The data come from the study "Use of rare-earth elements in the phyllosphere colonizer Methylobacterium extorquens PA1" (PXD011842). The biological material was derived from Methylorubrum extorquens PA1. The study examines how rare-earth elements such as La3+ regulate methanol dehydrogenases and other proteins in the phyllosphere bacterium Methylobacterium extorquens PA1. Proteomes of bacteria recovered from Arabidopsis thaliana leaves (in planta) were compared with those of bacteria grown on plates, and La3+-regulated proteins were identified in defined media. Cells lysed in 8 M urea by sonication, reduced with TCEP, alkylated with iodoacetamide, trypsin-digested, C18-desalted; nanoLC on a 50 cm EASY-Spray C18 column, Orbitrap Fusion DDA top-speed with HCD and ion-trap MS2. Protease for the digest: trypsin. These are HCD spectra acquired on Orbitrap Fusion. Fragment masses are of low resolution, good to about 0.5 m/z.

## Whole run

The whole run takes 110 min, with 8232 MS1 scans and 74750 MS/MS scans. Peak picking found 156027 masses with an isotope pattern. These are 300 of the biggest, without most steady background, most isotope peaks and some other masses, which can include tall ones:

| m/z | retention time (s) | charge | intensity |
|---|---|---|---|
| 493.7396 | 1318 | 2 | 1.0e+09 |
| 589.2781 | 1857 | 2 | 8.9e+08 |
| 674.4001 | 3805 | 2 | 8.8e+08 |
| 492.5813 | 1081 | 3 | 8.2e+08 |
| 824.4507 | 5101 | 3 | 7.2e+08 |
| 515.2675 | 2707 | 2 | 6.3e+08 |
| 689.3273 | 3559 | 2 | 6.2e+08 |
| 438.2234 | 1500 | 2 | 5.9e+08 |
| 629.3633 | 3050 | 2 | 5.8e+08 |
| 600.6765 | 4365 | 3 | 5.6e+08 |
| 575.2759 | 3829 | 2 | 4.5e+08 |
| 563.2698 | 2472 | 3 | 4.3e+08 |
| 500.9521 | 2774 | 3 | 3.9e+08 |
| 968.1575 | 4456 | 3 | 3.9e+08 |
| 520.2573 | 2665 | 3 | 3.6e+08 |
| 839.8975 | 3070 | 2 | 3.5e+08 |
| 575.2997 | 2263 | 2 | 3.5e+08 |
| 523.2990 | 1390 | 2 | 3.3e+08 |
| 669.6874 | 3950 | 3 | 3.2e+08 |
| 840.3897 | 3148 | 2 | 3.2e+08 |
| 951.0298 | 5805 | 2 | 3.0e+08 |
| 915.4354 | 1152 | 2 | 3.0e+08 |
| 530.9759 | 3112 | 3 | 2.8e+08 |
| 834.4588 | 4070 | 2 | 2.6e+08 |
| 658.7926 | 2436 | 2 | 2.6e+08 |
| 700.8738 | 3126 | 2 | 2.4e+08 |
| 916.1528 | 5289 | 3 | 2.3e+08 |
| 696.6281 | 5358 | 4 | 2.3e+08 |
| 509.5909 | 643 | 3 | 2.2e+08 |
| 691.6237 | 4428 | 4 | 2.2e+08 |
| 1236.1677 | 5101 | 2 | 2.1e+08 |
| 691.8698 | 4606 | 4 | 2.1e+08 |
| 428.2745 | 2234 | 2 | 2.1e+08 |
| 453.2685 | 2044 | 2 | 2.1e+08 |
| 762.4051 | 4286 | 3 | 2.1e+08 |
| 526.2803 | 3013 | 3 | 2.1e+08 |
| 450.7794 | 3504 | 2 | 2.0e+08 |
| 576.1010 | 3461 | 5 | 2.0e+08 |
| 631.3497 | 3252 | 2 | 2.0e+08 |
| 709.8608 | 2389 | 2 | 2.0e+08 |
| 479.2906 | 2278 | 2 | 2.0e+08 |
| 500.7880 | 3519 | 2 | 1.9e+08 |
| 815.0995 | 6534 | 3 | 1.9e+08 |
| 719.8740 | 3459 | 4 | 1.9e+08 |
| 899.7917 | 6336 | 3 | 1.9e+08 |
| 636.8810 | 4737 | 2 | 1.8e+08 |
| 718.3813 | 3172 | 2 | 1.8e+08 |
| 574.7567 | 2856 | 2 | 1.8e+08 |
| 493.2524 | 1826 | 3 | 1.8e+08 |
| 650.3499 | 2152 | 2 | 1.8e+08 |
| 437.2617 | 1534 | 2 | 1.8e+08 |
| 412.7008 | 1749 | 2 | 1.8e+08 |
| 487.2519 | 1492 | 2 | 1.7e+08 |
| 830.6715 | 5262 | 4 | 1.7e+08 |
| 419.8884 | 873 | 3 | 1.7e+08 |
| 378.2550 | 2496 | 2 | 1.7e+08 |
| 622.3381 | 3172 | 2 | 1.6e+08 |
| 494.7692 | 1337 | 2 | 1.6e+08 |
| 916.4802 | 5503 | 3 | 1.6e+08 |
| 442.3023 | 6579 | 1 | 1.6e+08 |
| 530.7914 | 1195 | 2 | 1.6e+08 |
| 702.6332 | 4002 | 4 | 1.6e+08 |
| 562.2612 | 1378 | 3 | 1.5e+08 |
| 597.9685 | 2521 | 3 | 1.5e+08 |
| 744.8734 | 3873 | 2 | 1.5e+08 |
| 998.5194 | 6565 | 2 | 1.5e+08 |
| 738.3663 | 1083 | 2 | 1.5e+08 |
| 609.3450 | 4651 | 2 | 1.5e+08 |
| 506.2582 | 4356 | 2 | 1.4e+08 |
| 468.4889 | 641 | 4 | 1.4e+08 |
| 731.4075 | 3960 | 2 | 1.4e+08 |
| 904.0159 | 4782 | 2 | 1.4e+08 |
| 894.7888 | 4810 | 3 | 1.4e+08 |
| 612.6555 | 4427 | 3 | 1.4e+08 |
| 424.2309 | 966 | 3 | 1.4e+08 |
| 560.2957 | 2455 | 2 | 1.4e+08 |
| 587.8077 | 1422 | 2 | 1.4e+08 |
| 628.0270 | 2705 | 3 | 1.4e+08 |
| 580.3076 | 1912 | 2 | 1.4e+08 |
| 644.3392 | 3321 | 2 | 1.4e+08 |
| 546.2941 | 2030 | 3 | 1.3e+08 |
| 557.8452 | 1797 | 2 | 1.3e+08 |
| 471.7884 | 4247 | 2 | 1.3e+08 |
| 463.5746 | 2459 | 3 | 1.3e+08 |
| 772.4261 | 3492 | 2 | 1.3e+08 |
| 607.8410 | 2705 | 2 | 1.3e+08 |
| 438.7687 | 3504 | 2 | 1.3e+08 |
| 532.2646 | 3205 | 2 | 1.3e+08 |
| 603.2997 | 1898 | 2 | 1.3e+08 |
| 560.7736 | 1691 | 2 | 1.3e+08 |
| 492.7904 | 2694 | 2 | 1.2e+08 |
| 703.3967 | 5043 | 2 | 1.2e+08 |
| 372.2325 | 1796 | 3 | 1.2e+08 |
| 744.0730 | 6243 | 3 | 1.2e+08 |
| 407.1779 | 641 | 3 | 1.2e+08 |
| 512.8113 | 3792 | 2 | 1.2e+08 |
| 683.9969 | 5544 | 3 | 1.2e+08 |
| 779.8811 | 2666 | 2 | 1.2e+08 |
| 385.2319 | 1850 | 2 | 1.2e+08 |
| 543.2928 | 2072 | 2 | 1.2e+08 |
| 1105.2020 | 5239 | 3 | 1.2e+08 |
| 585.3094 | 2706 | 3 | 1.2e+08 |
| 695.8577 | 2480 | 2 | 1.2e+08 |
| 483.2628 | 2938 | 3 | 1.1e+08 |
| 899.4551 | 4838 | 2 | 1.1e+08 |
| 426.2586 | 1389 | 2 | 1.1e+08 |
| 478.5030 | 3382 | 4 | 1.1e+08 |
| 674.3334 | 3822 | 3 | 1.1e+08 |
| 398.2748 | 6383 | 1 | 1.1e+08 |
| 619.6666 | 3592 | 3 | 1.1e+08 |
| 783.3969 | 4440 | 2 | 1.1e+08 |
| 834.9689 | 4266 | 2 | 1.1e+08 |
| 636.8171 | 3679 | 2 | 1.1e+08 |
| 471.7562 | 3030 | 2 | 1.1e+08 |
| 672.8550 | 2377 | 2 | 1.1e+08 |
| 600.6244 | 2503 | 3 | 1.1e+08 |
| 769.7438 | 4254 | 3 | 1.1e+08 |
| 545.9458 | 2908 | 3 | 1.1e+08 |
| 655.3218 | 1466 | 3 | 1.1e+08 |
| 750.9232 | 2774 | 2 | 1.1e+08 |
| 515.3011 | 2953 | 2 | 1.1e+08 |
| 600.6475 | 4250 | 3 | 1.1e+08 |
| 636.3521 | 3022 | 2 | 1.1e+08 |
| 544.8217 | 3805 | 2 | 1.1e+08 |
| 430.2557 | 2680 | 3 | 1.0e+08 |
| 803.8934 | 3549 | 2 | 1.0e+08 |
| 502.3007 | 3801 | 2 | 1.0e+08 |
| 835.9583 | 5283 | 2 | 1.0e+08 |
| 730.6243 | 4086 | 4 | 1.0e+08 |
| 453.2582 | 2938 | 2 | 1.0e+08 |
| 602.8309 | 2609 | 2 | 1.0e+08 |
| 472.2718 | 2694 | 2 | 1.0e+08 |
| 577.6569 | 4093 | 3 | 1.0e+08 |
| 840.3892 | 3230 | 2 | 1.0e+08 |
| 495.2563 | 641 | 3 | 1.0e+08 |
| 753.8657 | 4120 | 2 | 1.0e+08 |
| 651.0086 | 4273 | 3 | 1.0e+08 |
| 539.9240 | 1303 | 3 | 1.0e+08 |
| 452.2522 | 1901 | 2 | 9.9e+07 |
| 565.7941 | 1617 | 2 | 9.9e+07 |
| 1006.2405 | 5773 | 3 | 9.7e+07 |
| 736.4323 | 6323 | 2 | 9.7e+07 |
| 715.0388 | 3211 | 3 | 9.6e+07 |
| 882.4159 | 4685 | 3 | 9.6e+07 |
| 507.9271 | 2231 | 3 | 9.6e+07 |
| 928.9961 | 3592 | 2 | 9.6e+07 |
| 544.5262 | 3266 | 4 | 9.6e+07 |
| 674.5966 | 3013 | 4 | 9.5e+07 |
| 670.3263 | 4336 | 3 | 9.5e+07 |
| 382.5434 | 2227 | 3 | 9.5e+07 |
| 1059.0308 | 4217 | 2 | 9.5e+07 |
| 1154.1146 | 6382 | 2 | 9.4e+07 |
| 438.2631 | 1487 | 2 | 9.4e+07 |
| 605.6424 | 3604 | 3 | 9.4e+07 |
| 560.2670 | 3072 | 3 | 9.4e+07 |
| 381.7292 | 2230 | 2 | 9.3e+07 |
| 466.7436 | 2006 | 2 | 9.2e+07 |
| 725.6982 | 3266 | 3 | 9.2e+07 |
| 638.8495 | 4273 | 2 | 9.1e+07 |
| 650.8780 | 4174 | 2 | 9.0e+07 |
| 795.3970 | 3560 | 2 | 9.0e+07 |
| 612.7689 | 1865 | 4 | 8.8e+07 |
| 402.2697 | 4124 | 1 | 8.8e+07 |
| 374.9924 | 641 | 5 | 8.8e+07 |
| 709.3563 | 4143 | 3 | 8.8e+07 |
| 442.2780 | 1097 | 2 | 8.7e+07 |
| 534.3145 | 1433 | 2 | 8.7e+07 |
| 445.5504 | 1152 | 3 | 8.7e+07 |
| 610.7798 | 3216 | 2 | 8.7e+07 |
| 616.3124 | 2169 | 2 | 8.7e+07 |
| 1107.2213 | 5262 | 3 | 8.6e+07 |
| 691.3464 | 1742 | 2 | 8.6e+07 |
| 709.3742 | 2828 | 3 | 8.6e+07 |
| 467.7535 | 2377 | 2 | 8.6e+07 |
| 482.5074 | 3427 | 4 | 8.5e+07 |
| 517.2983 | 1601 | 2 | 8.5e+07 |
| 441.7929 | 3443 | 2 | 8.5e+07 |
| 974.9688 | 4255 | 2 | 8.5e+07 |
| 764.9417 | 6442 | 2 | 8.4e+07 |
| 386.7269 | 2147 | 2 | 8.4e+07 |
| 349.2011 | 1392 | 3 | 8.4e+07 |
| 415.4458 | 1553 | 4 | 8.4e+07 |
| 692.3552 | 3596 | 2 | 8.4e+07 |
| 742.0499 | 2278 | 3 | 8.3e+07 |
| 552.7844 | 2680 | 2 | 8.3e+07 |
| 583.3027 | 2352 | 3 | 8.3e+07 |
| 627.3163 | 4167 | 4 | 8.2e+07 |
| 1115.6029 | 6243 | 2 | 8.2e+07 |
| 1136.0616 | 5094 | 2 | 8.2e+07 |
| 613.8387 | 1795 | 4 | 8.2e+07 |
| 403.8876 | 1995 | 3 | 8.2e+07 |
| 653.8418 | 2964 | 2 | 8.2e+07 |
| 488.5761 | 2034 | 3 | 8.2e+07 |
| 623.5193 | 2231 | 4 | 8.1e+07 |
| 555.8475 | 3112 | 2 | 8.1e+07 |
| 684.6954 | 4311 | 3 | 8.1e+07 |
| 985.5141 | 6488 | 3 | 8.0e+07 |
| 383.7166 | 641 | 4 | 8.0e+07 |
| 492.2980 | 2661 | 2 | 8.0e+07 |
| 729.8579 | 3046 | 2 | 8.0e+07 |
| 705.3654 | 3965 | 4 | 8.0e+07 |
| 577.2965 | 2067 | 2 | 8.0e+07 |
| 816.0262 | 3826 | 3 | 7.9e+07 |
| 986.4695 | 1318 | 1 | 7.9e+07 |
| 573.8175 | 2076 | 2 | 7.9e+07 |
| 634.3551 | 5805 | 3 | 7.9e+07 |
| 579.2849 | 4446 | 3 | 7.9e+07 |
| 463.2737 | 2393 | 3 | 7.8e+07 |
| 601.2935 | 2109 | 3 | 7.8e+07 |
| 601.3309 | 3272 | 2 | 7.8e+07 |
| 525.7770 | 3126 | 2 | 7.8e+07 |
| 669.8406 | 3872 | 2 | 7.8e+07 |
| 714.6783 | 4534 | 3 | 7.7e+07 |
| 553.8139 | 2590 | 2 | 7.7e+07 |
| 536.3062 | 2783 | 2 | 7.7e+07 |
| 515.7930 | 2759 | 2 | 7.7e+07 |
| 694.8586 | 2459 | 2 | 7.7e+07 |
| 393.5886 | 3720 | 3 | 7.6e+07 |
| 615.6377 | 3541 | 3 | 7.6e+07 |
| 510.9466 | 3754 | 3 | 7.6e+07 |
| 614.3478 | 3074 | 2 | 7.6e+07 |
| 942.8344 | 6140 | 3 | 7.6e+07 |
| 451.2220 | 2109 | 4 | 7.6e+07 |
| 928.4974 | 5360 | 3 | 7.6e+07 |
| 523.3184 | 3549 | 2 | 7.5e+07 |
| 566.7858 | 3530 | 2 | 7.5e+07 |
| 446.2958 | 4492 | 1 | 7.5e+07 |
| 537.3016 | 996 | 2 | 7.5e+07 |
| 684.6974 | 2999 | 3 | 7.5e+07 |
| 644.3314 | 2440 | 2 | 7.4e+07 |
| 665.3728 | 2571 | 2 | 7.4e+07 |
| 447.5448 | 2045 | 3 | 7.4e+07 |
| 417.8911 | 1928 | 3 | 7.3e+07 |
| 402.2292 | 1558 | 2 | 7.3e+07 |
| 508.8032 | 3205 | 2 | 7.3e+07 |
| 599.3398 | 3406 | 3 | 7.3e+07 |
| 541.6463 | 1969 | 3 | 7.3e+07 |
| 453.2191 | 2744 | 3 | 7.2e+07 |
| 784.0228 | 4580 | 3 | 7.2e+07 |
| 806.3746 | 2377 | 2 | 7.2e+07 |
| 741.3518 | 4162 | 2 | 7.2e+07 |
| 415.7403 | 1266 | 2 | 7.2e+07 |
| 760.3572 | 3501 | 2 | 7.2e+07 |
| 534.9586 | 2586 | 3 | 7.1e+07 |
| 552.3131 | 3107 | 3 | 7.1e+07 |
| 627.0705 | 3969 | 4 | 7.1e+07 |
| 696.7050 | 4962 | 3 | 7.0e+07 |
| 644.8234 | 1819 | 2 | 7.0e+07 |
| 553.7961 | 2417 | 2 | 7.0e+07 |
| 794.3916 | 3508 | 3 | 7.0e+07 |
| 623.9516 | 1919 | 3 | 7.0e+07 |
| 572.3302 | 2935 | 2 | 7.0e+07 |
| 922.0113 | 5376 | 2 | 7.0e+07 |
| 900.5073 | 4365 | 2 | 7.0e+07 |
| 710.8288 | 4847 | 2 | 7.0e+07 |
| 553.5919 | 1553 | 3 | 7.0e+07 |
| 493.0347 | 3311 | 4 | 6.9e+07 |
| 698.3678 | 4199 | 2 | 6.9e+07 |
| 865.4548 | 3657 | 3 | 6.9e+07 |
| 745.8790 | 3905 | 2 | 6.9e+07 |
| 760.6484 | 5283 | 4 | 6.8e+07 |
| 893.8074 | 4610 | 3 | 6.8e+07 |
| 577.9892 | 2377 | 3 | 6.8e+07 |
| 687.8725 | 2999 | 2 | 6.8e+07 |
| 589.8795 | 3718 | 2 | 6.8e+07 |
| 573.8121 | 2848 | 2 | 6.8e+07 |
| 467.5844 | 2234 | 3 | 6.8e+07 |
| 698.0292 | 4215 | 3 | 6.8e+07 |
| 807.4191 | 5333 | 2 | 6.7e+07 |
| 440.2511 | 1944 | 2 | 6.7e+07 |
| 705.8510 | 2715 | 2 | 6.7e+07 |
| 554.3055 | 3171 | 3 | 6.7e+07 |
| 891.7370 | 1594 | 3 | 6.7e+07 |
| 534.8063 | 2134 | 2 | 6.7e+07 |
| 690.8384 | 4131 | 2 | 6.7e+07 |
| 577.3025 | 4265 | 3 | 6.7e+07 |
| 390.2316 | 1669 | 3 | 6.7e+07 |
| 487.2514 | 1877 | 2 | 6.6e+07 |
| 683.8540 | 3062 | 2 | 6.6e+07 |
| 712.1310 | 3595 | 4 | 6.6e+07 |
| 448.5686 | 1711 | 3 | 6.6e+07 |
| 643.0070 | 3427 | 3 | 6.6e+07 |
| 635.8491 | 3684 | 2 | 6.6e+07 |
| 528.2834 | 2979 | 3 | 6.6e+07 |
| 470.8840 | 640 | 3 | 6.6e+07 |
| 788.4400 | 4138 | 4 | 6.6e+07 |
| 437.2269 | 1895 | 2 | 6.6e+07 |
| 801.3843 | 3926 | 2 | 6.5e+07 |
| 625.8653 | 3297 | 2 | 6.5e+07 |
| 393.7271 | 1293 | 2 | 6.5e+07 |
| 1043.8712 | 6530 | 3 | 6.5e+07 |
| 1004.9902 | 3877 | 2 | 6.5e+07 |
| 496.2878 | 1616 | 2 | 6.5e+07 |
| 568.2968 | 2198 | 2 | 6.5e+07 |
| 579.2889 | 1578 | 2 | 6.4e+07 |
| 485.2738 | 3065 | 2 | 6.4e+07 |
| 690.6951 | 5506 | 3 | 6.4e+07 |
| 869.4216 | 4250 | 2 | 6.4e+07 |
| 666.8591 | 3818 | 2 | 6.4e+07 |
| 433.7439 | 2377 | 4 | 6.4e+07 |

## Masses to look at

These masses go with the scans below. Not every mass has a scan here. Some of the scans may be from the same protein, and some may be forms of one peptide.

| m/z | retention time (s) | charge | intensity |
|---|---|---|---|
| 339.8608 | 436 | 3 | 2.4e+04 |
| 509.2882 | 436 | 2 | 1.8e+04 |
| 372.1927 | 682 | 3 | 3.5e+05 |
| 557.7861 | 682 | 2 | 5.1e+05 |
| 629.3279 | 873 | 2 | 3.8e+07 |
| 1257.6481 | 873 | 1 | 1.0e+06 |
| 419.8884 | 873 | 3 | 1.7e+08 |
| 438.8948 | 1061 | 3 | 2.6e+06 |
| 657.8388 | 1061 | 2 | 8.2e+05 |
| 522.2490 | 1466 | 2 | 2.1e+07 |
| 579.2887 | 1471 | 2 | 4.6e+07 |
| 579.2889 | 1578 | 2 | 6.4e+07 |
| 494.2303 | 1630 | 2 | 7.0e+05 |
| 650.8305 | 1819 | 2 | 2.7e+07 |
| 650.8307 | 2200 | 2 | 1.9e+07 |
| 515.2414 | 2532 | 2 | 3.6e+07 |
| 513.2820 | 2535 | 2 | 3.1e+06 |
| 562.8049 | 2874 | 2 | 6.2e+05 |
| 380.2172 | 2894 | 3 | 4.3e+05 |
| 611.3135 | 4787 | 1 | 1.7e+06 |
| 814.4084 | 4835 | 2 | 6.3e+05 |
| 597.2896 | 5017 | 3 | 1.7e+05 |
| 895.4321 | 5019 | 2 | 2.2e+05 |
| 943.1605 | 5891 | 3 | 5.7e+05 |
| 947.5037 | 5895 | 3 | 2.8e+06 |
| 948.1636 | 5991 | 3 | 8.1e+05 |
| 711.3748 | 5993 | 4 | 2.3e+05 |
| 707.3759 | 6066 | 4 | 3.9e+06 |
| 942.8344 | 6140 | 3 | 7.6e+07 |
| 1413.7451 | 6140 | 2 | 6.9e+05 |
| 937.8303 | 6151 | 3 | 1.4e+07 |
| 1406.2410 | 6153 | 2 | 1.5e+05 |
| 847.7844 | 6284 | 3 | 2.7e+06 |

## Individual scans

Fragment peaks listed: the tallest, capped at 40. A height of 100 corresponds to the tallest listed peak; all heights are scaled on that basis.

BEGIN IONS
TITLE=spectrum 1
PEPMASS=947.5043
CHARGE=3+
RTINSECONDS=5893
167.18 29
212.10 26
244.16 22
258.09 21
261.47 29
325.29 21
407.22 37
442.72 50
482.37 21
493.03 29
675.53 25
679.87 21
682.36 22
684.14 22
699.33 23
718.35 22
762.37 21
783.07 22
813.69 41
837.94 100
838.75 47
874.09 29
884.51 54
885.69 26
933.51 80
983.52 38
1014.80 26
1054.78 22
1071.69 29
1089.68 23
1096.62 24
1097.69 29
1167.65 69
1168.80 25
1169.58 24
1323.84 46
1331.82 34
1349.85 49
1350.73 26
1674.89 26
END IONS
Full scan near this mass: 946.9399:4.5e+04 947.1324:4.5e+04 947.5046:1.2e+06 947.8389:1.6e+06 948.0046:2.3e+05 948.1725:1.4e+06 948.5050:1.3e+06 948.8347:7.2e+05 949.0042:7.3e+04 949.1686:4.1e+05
First choice: [+57.0215]-HGFTSLLAVIAPNLPC[+57.0215]KPNTLMFNK (very low, 25%)
Labelled peaks:
| m/z | ion |
|---|---|
| 1349.85 | y11 |
| 675.53 | y11(2+) |
| 1014.80 | y18(2+) |
| 1323.84 | y24(2+) |
| 813.69 | b7 |
| 407.22 | b7(2+) |
| 884.51 | b8 |
| 442.72 | b8(2+) |
| 983.52 | b9 |
| 1096.62 | b10 |
| 1167.65 | b11 |
| 244.16 | y2-NH3 |
| 1331.82 | y11-H2O |
| 682.36 | b6-H2O |
| 167.18 | a1 |
| 885.69 | b8+i |
| 1168.80 | b11+i |
| 1350.73 | y11+i |

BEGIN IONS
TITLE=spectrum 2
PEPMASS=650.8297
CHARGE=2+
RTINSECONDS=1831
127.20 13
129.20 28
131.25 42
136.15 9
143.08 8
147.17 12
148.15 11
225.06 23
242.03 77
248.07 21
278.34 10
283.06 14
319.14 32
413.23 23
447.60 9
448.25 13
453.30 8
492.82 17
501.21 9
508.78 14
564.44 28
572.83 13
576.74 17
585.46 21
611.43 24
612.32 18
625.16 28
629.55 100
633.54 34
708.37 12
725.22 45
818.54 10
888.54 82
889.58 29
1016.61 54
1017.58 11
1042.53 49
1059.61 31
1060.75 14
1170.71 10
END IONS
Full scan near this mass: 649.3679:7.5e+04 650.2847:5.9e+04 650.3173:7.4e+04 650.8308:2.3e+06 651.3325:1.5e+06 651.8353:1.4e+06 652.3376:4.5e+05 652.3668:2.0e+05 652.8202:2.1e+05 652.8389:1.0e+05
First choice: [+43.0058]-IQKYNYEATK (low, 45%) / IQK[+43.0058]YNYEATK (low, 40%)
Labelled peaks, taking the likeliest candidate:
| m/z | ion |
|---|---|
| 147.17 | y1 |
| 248.07 | y2 |
| 319.14 | y3 |
| 448.25 | y4 |
| 611.43 | y5 |
| 725.22 | y6 |
| 888.54 | y7 |
| 1016.61 | y8 |
| 508.78 | y8(2+) |
| 572.83 | y9(2+) |
| 413.23 | b3 |
| 708.37 | y6-NH3 |
| 129.20 | a1 or y1-H2O |
| 136.15 | imm Y |
| 889.58 | y7+i |
| 1017.58 | y8+i |

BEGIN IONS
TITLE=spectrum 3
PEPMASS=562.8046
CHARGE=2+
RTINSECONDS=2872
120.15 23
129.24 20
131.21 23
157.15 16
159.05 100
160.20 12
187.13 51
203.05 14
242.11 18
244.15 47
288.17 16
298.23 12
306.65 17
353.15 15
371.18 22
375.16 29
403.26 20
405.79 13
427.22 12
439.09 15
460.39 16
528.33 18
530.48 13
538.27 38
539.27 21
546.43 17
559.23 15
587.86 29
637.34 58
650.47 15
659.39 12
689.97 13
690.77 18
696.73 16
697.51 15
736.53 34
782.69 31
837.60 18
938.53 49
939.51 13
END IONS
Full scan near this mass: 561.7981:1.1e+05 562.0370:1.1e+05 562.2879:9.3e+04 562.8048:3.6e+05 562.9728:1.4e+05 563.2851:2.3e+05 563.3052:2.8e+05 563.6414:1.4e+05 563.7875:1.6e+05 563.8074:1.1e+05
First choice: SVTTVVYMPK (high, 99%)
Labelled peaks:
| m/z | ion |
|---|---|
| 244.15 | y2 |
| 375.16 | y3 |
| 538.27 | y4 |
| 637.34 | y5 |
| 736.53 | y6 |
| 837.60 | y7 |
| 938.53 | y8 |
| 187.13 | b2 |
| 288.17 | b3 |
| 371.18 | b4-H2O |
| 159.05 | a2 |
| 939.51 | y8+i |

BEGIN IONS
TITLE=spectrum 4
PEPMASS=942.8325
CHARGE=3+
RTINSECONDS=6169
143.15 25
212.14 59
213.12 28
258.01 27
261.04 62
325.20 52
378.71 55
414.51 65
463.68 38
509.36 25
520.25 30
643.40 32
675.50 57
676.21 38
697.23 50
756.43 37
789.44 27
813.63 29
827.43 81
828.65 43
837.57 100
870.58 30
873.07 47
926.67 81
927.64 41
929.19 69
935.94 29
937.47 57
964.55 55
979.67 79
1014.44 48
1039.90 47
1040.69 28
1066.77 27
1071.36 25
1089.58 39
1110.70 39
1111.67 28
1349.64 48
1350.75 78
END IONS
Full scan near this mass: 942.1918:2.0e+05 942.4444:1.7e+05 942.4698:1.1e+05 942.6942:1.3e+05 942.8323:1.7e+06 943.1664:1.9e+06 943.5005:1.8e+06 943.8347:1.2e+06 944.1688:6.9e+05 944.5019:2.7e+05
First choice: HGFTSLLAVIAPNLPC[+57.0215]K[+43.0058]PNTLMFNK (very low, 25%)
Labelled peaks:
| m/z | ion |
|---|---|
| 261.04 | y2 |
| 964.55 | y8 |
| 643.40 | b6 |
| 756.43 | b7 |
| 378.71 | b7(2+) |
| 827.43 | b8 |
| 414.51 | b8(2+) |
| 926.67 | b9 |
| 463.68 | b9(2+) |
| 520.25 | b10(2+) |
| 1110.70 | b11 |
| 927.64 | b9+i |
| 1111.67 | b11+i |

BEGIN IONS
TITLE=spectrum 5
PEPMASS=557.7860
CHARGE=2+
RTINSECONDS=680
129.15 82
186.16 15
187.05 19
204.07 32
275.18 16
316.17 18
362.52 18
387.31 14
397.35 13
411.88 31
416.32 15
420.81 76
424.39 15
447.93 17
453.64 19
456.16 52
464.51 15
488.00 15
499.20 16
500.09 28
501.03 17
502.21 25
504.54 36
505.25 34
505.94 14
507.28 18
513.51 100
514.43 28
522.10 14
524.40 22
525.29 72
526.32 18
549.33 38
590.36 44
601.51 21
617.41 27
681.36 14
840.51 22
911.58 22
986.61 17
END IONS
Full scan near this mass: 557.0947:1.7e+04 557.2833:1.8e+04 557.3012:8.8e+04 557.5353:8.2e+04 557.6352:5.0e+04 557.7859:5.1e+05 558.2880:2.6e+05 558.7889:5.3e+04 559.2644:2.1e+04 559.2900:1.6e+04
First choice: KSATHPFAANA (high, 99%)
Labelled peaks:
| m/z | ion |
|---|---|
| 204.07 | y2 |
| 275.18 | y3 |
| 590.36 | y6 |
| 986.61 | y10 |
| 525.29 | b5 |
| 840.51 | b8 |
| 420.81 | b8(2+) |
| 911.58 | b9 |
| 513.51 | b10(2+) |
| 186.16 | y2-H2O |
| 187.05 | y2-NH3 |
| 507.28 | b5-H2O |
| 526.32 | b5+i |

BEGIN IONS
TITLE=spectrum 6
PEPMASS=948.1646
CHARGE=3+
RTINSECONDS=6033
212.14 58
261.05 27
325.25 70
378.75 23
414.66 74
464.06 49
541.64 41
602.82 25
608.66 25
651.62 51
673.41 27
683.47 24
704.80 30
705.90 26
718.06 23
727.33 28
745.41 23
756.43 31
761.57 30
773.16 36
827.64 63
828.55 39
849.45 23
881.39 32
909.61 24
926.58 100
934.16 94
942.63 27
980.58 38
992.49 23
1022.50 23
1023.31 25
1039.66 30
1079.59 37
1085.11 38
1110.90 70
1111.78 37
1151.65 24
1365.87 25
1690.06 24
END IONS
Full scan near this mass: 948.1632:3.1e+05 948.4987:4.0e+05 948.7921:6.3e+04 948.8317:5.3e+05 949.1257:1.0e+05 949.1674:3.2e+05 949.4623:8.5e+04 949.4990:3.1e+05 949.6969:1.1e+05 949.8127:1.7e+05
First choice: none found

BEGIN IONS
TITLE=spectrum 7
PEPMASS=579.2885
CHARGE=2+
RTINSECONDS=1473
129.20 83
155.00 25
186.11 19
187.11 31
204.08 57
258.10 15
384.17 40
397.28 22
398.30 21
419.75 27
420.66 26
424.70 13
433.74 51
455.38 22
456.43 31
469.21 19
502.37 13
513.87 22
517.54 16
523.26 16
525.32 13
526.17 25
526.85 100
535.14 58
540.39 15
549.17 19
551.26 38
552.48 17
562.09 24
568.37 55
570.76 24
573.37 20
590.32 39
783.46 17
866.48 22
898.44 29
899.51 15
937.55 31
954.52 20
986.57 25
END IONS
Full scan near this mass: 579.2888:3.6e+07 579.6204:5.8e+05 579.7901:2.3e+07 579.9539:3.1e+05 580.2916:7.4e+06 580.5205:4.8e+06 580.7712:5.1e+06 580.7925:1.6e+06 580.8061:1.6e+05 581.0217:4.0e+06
First choice: K[+43.0058]SATHPFAANA (low, 50%) / [+43.0058]-KSATHPFAANA (very low, 35%)
Labelled peaks, taking the likeliest candidate:
| m/z | ion |
|---|---|
| 204.08 | y2 |
| 590.32 | y6 |
| 986.57 | y10 |
| 568.37 | b5 |
| 954.52 | b9 |
| 535.14 | b10(2+) |
| 186.11 | y2-H2O |
| 258.10 | y3-NH3 |
| 573.37 | y6-NH3 |
| 551.26 | b5-NH3 |
| 866.48 | b8-NH3 |

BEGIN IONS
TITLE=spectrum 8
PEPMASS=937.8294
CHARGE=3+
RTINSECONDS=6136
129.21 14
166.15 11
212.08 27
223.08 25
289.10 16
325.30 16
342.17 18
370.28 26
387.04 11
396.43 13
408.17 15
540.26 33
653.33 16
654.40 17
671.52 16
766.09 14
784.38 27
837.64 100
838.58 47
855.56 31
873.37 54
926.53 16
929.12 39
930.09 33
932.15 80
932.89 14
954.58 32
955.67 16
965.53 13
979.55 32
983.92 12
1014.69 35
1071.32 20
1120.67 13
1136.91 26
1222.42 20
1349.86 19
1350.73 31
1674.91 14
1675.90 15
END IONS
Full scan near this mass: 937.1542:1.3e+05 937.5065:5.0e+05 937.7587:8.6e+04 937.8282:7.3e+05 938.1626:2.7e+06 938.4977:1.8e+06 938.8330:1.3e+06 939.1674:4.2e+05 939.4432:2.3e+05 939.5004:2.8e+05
First choice: [+27.9949]-HGFTSLLAVIAPNLPC[+57.0215]KPNTLMFNK (fairly high, 85%)
Labelled peaks:
| m/z | ion |
|---|---|
| 408.17 | y3 |
| 837.64 | y14(2+) |
| 873.37 | y15(2+) |
| 929.12 | y16(2+) |
| 1014.69 | y18(2+) |
| 1071.32 | y19(2+) |
| 166.15 | b1 |
| 223.08 | b2 |
| 370.28 | b3 |
| 671.52 | b6 |
| 784.38 | b7 |
| 855.56 | b8 |
| 954.58 | b9 |
| 129.21 | y1-H2O |
| 540.26 | b5-H2O |
| 654.40 | b6-NH3 |
| 1120.67 | b11-H2O |
| 342.17 | a3 |
| 926.53 | a9 |
| 653.33 | b6-H2O or y17(3+) |
| 1349.86 | b13 or y11 |
| 932.15 | precursor-H2O(3+) |
| 955.67 | b9+i |

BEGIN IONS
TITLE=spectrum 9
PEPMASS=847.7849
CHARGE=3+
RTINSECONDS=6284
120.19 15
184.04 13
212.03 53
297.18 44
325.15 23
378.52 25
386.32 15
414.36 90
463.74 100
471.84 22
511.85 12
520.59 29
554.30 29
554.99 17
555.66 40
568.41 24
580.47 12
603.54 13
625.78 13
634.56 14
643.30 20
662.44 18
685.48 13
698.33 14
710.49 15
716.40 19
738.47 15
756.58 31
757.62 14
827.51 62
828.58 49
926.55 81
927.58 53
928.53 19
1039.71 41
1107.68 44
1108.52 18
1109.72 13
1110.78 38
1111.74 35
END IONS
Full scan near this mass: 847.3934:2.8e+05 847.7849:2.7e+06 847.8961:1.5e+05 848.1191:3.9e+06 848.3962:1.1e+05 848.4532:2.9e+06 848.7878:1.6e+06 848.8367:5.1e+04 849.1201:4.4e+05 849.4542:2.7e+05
First choice: HGFTSLLAVIAPNLPC[+57.0215]KPNTLMF (fairly high, 90%)
Labelled peaks:
| m/z | ion |
|---|---|
| 297.18 | y2 |
| 1107.68 | y9 |
| 554.30 | y9(2+) |
| 716.40 | y12(2+) |
| 643.30 | b6 |
| 756.58 | b7 |
| 827.51 | b8 |
| 414.36 | b8(2+) |
| 926.55 | b9 |
| 463.74 | b9(2+) |
| 1039.71 | b10 |
| 520.59 | b10(2+) |
| 1110.78 | b11 |
| 555.66 | b11(2+) |
| 738.47 | b7-H2O |
| 120.19 | imm F |
| 757.62 | b7+i |
| 927.58 | b9+i |
| 1108.52 | y9+i |

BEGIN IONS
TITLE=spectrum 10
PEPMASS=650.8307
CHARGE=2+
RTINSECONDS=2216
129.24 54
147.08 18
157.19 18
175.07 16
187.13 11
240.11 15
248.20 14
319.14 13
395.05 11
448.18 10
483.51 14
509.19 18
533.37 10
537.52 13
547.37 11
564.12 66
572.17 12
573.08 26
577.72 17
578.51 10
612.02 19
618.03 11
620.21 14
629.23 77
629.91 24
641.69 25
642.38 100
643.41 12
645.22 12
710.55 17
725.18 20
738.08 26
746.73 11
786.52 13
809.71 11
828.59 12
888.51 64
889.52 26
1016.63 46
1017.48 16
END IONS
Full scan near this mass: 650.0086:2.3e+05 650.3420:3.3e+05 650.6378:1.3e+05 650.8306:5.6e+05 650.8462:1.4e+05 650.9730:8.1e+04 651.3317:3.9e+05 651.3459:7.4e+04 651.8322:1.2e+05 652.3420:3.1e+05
First choice: [+43.0058]-IQKYNYEATK (fairly high, 85%)
Labelled peaks:
| m/z | ion |
|---|---|
| 147.08 | y1 |
| 248.20 | y2 |
| 319.14 | y3 |
| 448.18 | y4 |
| 725.18 | y6 |
| 888.51 | y7 |
| 1016.63 | y8 |
| 573.08 | y9(2+) |
| 157.19 | b1 |
| 564.12 | y9-H2O(2+) |
| 129.24 | a1 |
| 641.69 | precursor-H2O(2+) |
| 889.52 | y7+i |
| 1017.48 | y8+i |

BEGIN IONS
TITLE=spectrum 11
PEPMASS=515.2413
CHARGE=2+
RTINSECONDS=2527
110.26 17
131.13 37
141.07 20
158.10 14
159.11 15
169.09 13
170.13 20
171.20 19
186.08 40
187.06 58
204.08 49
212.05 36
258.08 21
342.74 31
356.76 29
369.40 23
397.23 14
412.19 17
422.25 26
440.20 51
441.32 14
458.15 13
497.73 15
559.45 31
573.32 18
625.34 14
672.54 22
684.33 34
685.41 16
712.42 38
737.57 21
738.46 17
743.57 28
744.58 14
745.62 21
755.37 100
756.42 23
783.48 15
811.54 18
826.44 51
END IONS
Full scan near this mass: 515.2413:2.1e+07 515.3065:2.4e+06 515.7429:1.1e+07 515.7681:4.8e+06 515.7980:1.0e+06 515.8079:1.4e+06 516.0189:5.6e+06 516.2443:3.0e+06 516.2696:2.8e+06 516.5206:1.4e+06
First choice: no reliable match

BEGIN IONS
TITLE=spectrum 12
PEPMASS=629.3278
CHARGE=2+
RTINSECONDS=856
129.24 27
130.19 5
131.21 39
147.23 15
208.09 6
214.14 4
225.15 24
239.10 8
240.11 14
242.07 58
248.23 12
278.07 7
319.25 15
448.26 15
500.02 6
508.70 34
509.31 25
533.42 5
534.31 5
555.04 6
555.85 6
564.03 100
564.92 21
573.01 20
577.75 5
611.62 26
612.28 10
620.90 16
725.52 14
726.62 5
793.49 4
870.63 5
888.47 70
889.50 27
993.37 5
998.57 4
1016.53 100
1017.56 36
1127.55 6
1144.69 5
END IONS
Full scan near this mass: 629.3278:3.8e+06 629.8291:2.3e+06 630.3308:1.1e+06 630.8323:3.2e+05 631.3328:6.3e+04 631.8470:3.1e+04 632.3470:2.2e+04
Relative to scan 10, the neutral mass is about 43.01 Da lighter. Recurring here: scan 10's y1, y2, y3, y4, y6, y7, y8 and y9(2+).
First choice: IQKYNYEATK (high, 99%)
Labelled peaks:
| m/z | ion |
|---|---|
| 147.23 | y1 |
| 248.23 | y2 |
| 319.25 | y3 |
| 448.26 | y4 |
| 725.52 | y6 |
| 888.47 | y7 |
| 1016.53 | y8 |
| 508.70 | y8(2+) |
| 1144.69 | y9 |
| 573.01 | y9(2+) |
| 242.07 | b2 |
| 533.42 | b4 |
| 129.24 | y1-H2O |
| 998.57 | y8-H2O |
| 1127.55 | y9-NH3 |
| 564.03 | y9-H2O(2+) |
| 225.15 | b2-NH3 |
| 793.49 | b6-NH3 |
| 214.14 | a2 |
| 726.62 | y6+i |
| 889.50 | y7+i |
| 1017.56 | y8+i |

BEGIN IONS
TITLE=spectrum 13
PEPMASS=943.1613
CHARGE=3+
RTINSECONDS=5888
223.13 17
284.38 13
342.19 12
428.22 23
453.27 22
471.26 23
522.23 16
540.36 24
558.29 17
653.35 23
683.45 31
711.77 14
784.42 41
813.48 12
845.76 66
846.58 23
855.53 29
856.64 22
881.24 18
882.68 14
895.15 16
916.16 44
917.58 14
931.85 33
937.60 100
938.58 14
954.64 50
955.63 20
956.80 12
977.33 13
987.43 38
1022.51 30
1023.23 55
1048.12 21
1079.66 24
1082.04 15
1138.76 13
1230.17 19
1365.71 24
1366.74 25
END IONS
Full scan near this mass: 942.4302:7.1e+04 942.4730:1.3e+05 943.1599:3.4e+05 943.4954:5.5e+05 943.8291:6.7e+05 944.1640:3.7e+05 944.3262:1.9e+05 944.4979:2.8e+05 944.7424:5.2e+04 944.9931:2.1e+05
First choice: [+27.9949]-HGFTSLLAVIAPNLPC[+57.0215]KPNTLM[+15.9949]FNK (low, 40%)
Labelled peaks:
| m/z | ion |
|---|---|
| 1365.71 | y11 |
| 683.45 | y11(2+) |
| 845.76 | y14(2+) |
| 881.24 | y15(2+) |
| 987.43 | y17(2+) |
| 1022.51 | y18(2+) |
| 223.13 | b2 |
| 471.26 | b4 |
| 558.29 | b5 |
| 784.42 | b7 |
| 855.53 | b8 |
| 428.22 | b8(2+) |
| 954.64 | b9 |
| 1138.76 | b11 |
| 453.27 | b4-H2O |
| 540.36 | b5-H2O |
| 653.35 | b6-H2O |
| 342.19 | a3 |
| 955.63 | b9+i |
| 1366.74 | y11+i |

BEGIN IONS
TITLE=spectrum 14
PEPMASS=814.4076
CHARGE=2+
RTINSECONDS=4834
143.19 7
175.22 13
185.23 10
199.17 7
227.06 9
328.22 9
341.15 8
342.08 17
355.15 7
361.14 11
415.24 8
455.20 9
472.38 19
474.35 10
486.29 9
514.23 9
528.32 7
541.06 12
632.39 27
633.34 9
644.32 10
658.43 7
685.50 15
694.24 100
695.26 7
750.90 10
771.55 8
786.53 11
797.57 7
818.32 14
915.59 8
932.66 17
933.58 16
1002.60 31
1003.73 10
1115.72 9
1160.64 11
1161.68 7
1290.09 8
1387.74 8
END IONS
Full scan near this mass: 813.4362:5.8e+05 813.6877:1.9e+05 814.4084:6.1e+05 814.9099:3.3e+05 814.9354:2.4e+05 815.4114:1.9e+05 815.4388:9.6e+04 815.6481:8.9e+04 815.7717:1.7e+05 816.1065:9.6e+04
First choice: GALPEDLNWSALADR (high, 99%)
Labelled peaks:
| m/z | ion |
|---|---|
| 175.22 | y1 |
| 361.14 | y3 |
| 474.35 | y4 |
| 632.39 | y6 |
| 932.66 | y8 |
| 1160.64 | y10 |
| 694.24 | y12(2+) |
| 528.32 | y5-NH3 |
| 633.34 | y6+i |
| 1161.68 | y10+i |

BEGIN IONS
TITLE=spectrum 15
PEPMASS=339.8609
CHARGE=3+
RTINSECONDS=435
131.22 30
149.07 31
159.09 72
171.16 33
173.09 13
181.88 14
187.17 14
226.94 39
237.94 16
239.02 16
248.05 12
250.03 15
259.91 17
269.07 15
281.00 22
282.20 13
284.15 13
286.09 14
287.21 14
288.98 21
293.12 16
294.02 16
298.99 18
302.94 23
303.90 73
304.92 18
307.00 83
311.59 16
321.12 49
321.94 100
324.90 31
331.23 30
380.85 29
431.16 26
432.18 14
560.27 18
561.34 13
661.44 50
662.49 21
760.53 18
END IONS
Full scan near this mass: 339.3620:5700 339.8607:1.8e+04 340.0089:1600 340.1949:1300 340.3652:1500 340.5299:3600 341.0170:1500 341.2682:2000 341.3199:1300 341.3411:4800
First choice: ASVVTEQRK (high, 99%)
Labelled peaks:
| m/z | ion |
|---|---|
| 431.16 | y3 |
| 560.27 | y4 |
| 281.00 | y4(2+) |
| 661.44 | y5 |
| 331.23 | y5(2+) |
| 760.53 | y6 |
| 380.85 | y6(2+) |
| 159.09 | b2 |
| 131.22 | a2 |
| 662.49 | y5+i |

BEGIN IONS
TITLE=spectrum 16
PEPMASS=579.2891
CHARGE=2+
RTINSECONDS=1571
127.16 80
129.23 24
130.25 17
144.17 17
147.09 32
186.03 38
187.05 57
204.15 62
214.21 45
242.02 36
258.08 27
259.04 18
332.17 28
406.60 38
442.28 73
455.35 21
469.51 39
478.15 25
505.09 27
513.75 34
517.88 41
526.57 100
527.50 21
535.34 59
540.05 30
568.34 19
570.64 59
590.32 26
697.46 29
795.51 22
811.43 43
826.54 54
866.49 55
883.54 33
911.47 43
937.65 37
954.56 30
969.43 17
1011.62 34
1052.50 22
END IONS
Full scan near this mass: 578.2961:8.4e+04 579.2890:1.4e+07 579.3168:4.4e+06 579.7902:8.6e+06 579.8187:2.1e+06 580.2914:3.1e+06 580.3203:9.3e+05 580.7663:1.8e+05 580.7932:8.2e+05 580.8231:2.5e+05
Relative to scan 5, the neutral mass is about 43.01 Da heavier. Recurring here: that scan's y2 and y6. Moved by the same mass, divided by the ion's charge: that scan's b5 to 568.34, b8 to 883.54, b8(2+) to 442.28, b9 to 954.56.
First choice: K[+43.0058]SATHPFAANA (medium, 75%) / [+43.0058]-KSATHPFAANA (very low, 10%)
Labelled peaks, taking the likeliest candidate:
| m/z | ion |
|---|---|
| 204.15 | y2 |
| 590.32 | y6 |
| 568.34 | b5 |
| 883.54 | b8 |
| 442.28 | b8(2+) |
| 954.56 | b9 |
| 186.03 | y2-H2O |
| 258.08 | y3-NH3 |
| 969.43 | y10-NH3 |
| 795.51 | b7-NH3 |
| 144.17 | a1 |
| 570.64 | precursor-H2O(2+) |

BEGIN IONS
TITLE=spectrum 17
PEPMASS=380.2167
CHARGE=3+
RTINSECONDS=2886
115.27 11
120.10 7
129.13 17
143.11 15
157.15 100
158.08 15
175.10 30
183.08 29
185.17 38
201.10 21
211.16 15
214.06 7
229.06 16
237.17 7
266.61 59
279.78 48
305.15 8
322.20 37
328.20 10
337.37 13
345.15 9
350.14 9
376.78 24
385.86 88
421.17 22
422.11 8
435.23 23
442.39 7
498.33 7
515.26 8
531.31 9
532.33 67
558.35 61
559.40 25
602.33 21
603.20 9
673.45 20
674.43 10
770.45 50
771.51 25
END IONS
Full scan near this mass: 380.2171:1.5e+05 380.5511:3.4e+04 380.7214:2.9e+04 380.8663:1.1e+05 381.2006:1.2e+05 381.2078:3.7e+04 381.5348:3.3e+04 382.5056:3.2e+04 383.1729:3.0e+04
First choice: LAALPDHVFR (high, 99%)
Labelled peaks:
| m/z | ion |
|---|---|
| 175.10 | y1 |
| 322.20 | y2 |
| 421.17 | y3 |
| 211.16 | y3(2+) |
| 558.35 | y4 |
| 279.78 | y4(2+) |
| 673.45 | y5 |
| 337.37 | y5(2+) |
| 770.45 | y6 |
| 385.86 | y6(2+) |
| 442.39 | y7(2+) |
| 185.17 | b2 |
| 305.15 | y2-NH3 |
| 328.20 | y5-H2O(2+) |
| 376.78 | y6-H2O(2+) |
| 157.15 | a2 or y1-H2O |
| 120.10 | imm F |
| 422.11 | y3+i |
| 559.40 | y4+i |
| 674.43 | y5+i |
| 771.51 | y6+i |

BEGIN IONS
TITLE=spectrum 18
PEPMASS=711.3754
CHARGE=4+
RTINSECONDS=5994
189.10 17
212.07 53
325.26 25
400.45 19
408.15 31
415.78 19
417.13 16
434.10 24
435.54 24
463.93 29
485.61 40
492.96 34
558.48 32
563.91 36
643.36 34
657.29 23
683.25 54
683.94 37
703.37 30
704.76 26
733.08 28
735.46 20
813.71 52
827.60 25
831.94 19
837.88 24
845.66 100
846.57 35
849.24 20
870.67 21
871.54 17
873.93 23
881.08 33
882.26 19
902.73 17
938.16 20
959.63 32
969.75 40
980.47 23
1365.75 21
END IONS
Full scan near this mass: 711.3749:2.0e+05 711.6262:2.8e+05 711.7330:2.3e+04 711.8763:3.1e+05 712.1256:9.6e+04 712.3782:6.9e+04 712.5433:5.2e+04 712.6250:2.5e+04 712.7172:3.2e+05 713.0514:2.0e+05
First choice: not identified

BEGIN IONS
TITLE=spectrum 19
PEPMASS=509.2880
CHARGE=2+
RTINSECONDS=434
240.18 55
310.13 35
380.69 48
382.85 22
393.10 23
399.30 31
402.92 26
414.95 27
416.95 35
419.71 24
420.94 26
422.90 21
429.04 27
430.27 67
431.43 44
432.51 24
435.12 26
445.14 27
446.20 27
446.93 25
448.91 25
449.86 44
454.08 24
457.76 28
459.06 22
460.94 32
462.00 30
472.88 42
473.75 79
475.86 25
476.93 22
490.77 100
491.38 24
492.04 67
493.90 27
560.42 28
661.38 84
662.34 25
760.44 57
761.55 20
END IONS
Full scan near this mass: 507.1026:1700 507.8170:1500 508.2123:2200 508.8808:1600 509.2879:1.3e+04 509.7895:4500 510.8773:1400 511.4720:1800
The same neutral mass as scan 15, in a different charge state and at about the same time. The peaks in common include scan 15's y4, y5, y6 and y6(2+).
First choice: ASVVTEQRK (high, 99%)
Labelled peaks:
| m/z | ion |
|---|---|
| 560.42 | y4 |
| 661.38 | y5 |
| 760.44 | y6 |
| 380.69 | y6(2+) |
| 430.27 | y7(2+) |
| 473.75 | y8(2+) |
| 240.18 | b3-H2O |
| 662.34 | y5+i |
| 761.55 | y6+i |

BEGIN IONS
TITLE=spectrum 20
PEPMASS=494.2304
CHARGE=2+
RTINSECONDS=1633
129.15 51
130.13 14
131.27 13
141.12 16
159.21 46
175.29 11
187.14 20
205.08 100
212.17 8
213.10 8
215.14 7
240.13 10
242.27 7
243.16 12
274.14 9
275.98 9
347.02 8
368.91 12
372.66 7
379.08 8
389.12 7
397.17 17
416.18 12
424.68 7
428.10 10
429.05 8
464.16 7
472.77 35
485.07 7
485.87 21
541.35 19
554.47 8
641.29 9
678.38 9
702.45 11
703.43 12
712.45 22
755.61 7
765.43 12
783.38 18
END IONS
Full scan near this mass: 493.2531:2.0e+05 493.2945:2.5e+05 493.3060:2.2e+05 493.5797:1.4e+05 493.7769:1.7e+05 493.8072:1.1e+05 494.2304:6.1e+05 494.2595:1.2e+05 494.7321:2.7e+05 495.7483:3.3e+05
First choice: SATHPFAAN[+0.9840]A (fairly high, 95%)
Labelled peaks:
| m/z | ion |
|---|---|
| 205.08 | y2 |
| 275.98 | y3 |
| 347.02 | y4 |
| 159.21 | b2 |
| 397.17 | b4 |
| 641.29 | b6 |
| 712.45 | b7 |
| 783.38 | b8 |
| 187.14 | y2-H2O |
| 141.12 | b2-H2O |
| 242.27 | b3-H2O |
| 379.08 | b4-H2O |
| 765.43 | b8-H2O |
| 485.07 | precursor-H2O(2+) |

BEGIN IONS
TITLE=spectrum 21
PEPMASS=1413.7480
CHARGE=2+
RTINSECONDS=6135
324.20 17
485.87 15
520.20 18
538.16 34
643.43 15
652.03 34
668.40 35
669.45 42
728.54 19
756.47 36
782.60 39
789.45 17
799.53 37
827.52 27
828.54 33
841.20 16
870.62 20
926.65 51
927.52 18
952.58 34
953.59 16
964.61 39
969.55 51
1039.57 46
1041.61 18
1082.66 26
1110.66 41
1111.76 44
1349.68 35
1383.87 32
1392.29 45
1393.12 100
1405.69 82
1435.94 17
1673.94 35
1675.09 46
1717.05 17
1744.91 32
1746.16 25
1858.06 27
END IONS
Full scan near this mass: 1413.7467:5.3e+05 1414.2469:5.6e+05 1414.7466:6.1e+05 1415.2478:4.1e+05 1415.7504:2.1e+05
First choice: not identified

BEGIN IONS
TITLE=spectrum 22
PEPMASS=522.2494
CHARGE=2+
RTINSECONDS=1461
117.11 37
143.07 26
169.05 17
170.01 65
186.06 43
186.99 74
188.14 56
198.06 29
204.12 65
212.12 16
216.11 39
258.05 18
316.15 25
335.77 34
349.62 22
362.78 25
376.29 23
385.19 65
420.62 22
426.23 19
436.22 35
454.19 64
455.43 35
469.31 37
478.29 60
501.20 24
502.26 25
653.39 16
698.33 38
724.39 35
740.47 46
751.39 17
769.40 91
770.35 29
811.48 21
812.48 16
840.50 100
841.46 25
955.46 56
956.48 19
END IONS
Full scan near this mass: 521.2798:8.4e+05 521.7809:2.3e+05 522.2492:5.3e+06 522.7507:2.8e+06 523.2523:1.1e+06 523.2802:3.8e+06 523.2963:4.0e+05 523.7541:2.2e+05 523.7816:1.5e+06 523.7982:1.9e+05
First choice: unassigned

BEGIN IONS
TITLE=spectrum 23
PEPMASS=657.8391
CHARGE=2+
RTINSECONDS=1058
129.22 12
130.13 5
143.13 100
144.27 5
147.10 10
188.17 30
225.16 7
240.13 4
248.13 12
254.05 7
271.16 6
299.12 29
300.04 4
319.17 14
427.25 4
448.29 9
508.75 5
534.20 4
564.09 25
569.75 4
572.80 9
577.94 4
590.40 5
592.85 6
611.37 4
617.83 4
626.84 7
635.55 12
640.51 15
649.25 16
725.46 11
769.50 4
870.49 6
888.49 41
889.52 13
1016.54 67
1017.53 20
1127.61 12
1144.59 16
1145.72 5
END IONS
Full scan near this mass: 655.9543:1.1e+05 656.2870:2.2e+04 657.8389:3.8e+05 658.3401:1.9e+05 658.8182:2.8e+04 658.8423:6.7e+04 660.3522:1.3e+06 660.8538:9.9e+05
Against scan 12, the neutral mass is about 57.02 Da heavier. Shared peaks include scan 12's y3, y4, y6, y7, y8, y8(2+), y9 and y9(2+). Moved by the same mass: scan 12's b2 to 299.12, b4 to 590.40.
First choice: [+57.0215]-IQKYNYEATK (fairly high, 85%)
Labelled peaks:
| m/z | ion |
|---|---|
| 147.10 | y1 |
| 248.13 | y2 |
| 319.17 | y3 |
| 448.29 | y4 |
| 611.37 | y5 |
| 725.46 | y6 |
| 888.49 | y7 |
| 1016.54 | y8 |
| 508.75 | y8(2+) |
| 1144.59 | y9 |
| 572.80 | y9(2+) |
| 299.12 | b2 |
| 427.25 | b3 |
| 590.40 | b4 |
| 129.22 | y1-H2O |
| 870.49 | y7-H2O |
| 1127.61 | y9-NH3 |
| 564.09 | y9-H2O(2+) |
| 143.13 | a1 |
| 271.16 | a2 |
| 889.52 | y7+i |
| 1017.53 | y8+i |
| 1145.72 | y9+i |

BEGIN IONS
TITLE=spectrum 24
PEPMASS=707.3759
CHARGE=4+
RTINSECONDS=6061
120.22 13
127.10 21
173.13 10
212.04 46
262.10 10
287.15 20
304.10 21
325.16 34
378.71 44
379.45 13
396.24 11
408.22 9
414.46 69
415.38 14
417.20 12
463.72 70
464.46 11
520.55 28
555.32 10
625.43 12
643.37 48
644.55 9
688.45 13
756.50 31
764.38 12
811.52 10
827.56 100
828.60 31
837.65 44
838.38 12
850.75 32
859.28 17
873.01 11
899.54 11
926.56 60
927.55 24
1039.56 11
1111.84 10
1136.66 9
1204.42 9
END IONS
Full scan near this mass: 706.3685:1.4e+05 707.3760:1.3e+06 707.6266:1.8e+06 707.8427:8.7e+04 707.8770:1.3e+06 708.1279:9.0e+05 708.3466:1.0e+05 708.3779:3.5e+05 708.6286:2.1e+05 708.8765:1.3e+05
First choice: HGFTSLLAVIAPNLPC[+57.0215]KPNTLMFNK[+43.0058] (low, 40%)
Labelled peaks:
| m/z | ion |
|---|---|
| 304.10 | y2 |
| 859.28 | y14(2+) |
| 643.37 | b6 |
| 756.50 | b7 |
| 378.71 | b7(2+) |
| 827.56 | b8 |
| 414.46 | b8(2+) |
| 926.56 | b9 |
| 463.72 | b9(2+) |
| 1039.56 | b10 |
| 520.55 | b10(2+) |
| 173.13 | y1-NH3 |
| 287.15 | y2-NH3 |
| 625.43 | b6-H2O |
| 837.65 | b16-H2O(2+) |
| 120.22 | imm F |
| 644.55 | b6+i |
| 828.60 | b8+i |
| 927.55 | b9+i |

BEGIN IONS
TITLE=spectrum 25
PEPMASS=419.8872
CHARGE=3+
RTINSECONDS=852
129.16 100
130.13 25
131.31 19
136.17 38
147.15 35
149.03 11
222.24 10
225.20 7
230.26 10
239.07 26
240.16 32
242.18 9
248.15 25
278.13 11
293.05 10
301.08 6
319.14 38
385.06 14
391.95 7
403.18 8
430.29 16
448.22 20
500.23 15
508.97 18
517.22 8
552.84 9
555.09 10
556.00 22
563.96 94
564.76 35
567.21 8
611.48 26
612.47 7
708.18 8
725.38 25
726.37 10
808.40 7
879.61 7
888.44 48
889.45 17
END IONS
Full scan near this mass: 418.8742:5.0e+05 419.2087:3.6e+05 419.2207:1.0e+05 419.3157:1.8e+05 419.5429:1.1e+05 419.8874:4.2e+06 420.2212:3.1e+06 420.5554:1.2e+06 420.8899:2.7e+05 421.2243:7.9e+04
The same neutral mass as scan 12, in a different charge state and at about the same time. Shared peaks include scan 12's b2, y1, y2, y3, y4, y6, y7 and y8(2+).
First choice: IQKYNYEATK (high, 99%)
Labelled peaks:
| m/z | ion |
|---|---|
| 147.15 | y1 |
| 248.15 | y2 |
| 319.14 | y3 |
| 448.22 | y4 |
| 611.48 | y5 |
| 725.38 | y6 |
| 888.44 | y7 |
| 508.97 | y8(2+) |
| 242.18 | b2 |
| 129.16 | y1-H2O |
| 230.26 | y2-H2O |
| 301.08 | y3-H2O |
| 430.29 | y4-H2O |
| 563.96 | y9-H2O(2+) |
| 225.20 | b2-NH3 |
| 500.23 | y8-NH3(2+) or y8-H2O(2+) |
| 136.17 | imm Y |
| 612.47 | y5+i |
| 726.37 | y6+i |
| 889.45 | y7+i |

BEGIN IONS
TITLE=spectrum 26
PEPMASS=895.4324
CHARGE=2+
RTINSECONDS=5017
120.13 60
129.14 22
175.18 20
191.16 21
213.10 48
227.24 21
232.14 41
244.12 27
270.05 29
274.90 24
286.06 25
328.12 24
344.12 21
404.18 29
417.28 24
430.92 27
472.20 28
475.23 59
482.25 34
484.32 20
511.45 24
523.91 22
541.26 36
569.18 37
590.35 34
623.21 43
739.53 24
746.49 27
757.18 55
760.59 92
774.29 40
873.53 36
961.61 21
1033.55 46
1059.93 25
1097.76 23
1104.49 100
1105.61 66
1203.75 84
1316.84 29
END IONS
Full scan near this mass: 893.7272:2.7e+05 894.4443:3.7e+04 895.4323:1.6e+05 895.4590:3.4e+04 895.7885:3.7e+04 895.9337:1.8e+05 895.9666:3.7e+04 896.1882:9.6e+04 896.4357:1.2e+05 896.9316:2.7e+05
First choice: FGPDGLVAC[+57.0215]IAVDAGDGR (high, 99%)
Labelled peaks:
| m/z | ion |
|---|---|
| 175.18 | y1 |
| 232.14 | y2 |
| 404.18 | y4 |
| 475.23 | y5 |
| 590.35 | y6 |
| 760.59 | y8 |
| 873.53 | y9 |
| 1033.55 | y10 |
| 1104.49 | y11 |
| 1203.75 | y12 |
| 1316.84 | y13 |
| 417.28 | b4 |
| 757.18 | b8 |
| 739.53 | b8-H2O |
| 1105.61 | y11+i |

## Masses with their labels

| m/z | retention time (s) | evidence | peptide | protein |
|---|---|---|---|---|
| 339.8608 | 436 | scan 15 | ASVVTEQRK | 5,6,7,8-tetrahydromethanopterin hydro-lyase (B7KXE2) |
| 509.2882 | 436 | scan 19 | ASVVTEQRK | 5,6,7,8-tetrahydromethanopterin hydro-lyase (B7KXE2) |
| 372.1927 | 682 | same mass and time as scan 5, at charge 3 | KSATHPFAANA | 5,6,7,8-tetrahydromethanopterin hydro-lyase (B7KXE2) |
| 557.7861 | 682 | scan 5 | KSATHPFAANA | 5,6,7,8-tetrahydromethanopterin hydro-lyase (B7KXE2) |
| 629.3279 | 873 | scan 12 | IQKYNYEATK | 5,6,7,8-tetrahydromethanopterin hydro-lyase (B7KXE2) |
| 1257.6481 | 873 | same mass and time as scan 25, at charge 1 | IQKYNYEATK | 5,6,7,8-tetrahydromethanopterin hydro-lyase (B7KXE2) |
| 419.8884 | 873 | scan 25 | IQKYNYEATK | 5,6,7,8-tetrahydromethanopterin hydro-lyase (B7KXE2) |
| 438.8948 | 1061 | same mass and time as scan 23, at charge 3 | [+57.0215]-IQKYNYEATK | 5,6,7,8-tetrahydromethanopterin hydro-lyase (B7KXE2) |
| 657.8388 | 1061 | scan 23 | [+57.0215]-IQKYNYEATK | 5,6,7,8-tetrahydromethanopterin hydro-lyase (B7KXE2) |
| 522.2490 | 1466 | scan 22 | unknown | - |
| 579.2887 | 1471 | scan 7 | K[+43.0058]SATHPFAANA (only a guess) | 5,6,7,8-tetrahydromethanopterin hydro-lyase (B7KXE2), if the peptide is right |
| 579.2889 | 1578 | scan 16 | K[+43.0058]SATHPFAANA (site uncertain) | 5,6,7,8-tetrahydromethanopterin hydro-lyase (B7KXE2) |
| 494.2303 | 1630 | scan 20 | SATHPFAAN[+0.9840]A | 5,6,7,8-tetrahydromethanopterin hydro-lyase (B7KXE2) |
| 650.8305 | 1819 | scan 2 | [+43.0058]-IQKYNYEATK (site uncertain) | 5,6,7,8-tetrahydromethanopterin hydro-lyase (B7KXE2) |
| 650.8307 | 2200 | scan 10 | [+43.0058]-IQKYNYEATK | 5,6,7,8-tetrahydromethanopterin hydro-lyase (B7KXE2) |
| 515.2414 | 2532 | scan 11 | unknown | - |
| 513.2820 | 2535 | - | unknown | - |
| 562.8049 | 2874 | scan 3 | SVTTVVYMPK | cobA |
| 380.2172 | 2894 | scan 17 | LAALPDHVFR | Metallophosphoesterase (A0AAX3WGL6) |
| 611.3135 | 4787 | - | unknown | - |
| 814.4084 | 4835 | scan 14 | GALPEDLNWSALADR | cobA |
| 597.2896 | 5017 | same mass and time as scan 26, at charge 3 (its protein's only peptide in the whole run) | FGPDGLVAC[+57.0215]IAVDAGDGR | hisI (rests on one peptide) |
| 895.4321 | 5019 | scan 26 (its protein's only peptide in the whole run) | FGPDGLVAC[+57.0215]IAVDAGDGR | hisI (rests on one peptide) |
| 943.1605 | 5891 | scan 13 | [+27.9949]-HGFTSLLAVIAPNLPC[+57.0215]KPNTLM[+15.9949]FNK (only a guess) | 5,6,7,8-tetrahydromethanopterin hydro-lyase (B7KXE2), if the peptide is right |
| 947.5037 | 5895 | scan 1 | [+57.0215]-HGFTSLLAVIAPNLPC[+57.0215]KPNTLMFNK (only a guess) | 5,6,7,8-tetrahydromethanopterin hydro-lyase (B7KXE2), if the peptide is right |
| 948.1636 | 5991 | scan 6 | unknown | - |
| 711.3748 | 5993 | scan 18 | unknown | - |
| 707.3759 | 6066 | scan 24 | HGFTSLLAVIAPNLPC[+57.0215]KPNTLMFNK[+43.0058] (only a guess) | 5,6,7,8-tetrahydromethanopterin hydro-lyase (B7KXE2), if the peptide is right |
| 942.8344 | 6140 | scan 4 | HGFTSLLAVIAPNLPC[+57.0215]K[+43.0058]PNTLMFNK (only a guess) | 5,6,7,8-tetrahydromethanopterin hydro-lyase (B7KXE2), if the peptide is right |
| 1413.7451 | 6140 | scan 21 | unknown | - |
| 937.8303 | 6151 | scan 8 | [+27.9949]-HGFTSLLAVIAPNLPC[+57.0215]KPNTLMFNK | 5,6,7,8-tetrahydromethanopterin hydro-lyase (B7KXE2) |
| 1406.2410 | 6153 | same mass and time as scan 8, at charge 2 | [+27.9949]-HGFTSLLAVIAPNLPC[+57.0215]KPNTLMFNK | 5,6,7,8-tetrahydromethanopterin hydro-lyase (B7KXE2) |
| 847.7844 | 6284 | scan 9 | HGFTSLLAVIAPNLPC[+57.0215]KPNTLMF | 5,6,7,8-tetrahydromethanopterin hydro-lyase (B7KXE2) |

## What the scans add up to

- Scans 2, 5, 8, 9, 10, 12, 15, 16, 19, 20, 23 and 25: 6 peptides of 5,6,7,8-tetrahydromethanopterin hydro-lyase (Mchl_2169, B7KXE2, Methylorubrum extorquens). These scans cover residues 47-71, 130-139 and 152-170 of its 170 residues. Scans 1, 4, 7, 13 and 24 may belong here too.
- Scans 3 and 14: 2 peptides of Uroporphyrinogen-III C-methyltransferase (cobA, A0AAX3WBM1, Methylorubrum extorquens). These scans cover residues 379-403 of its 485 residues.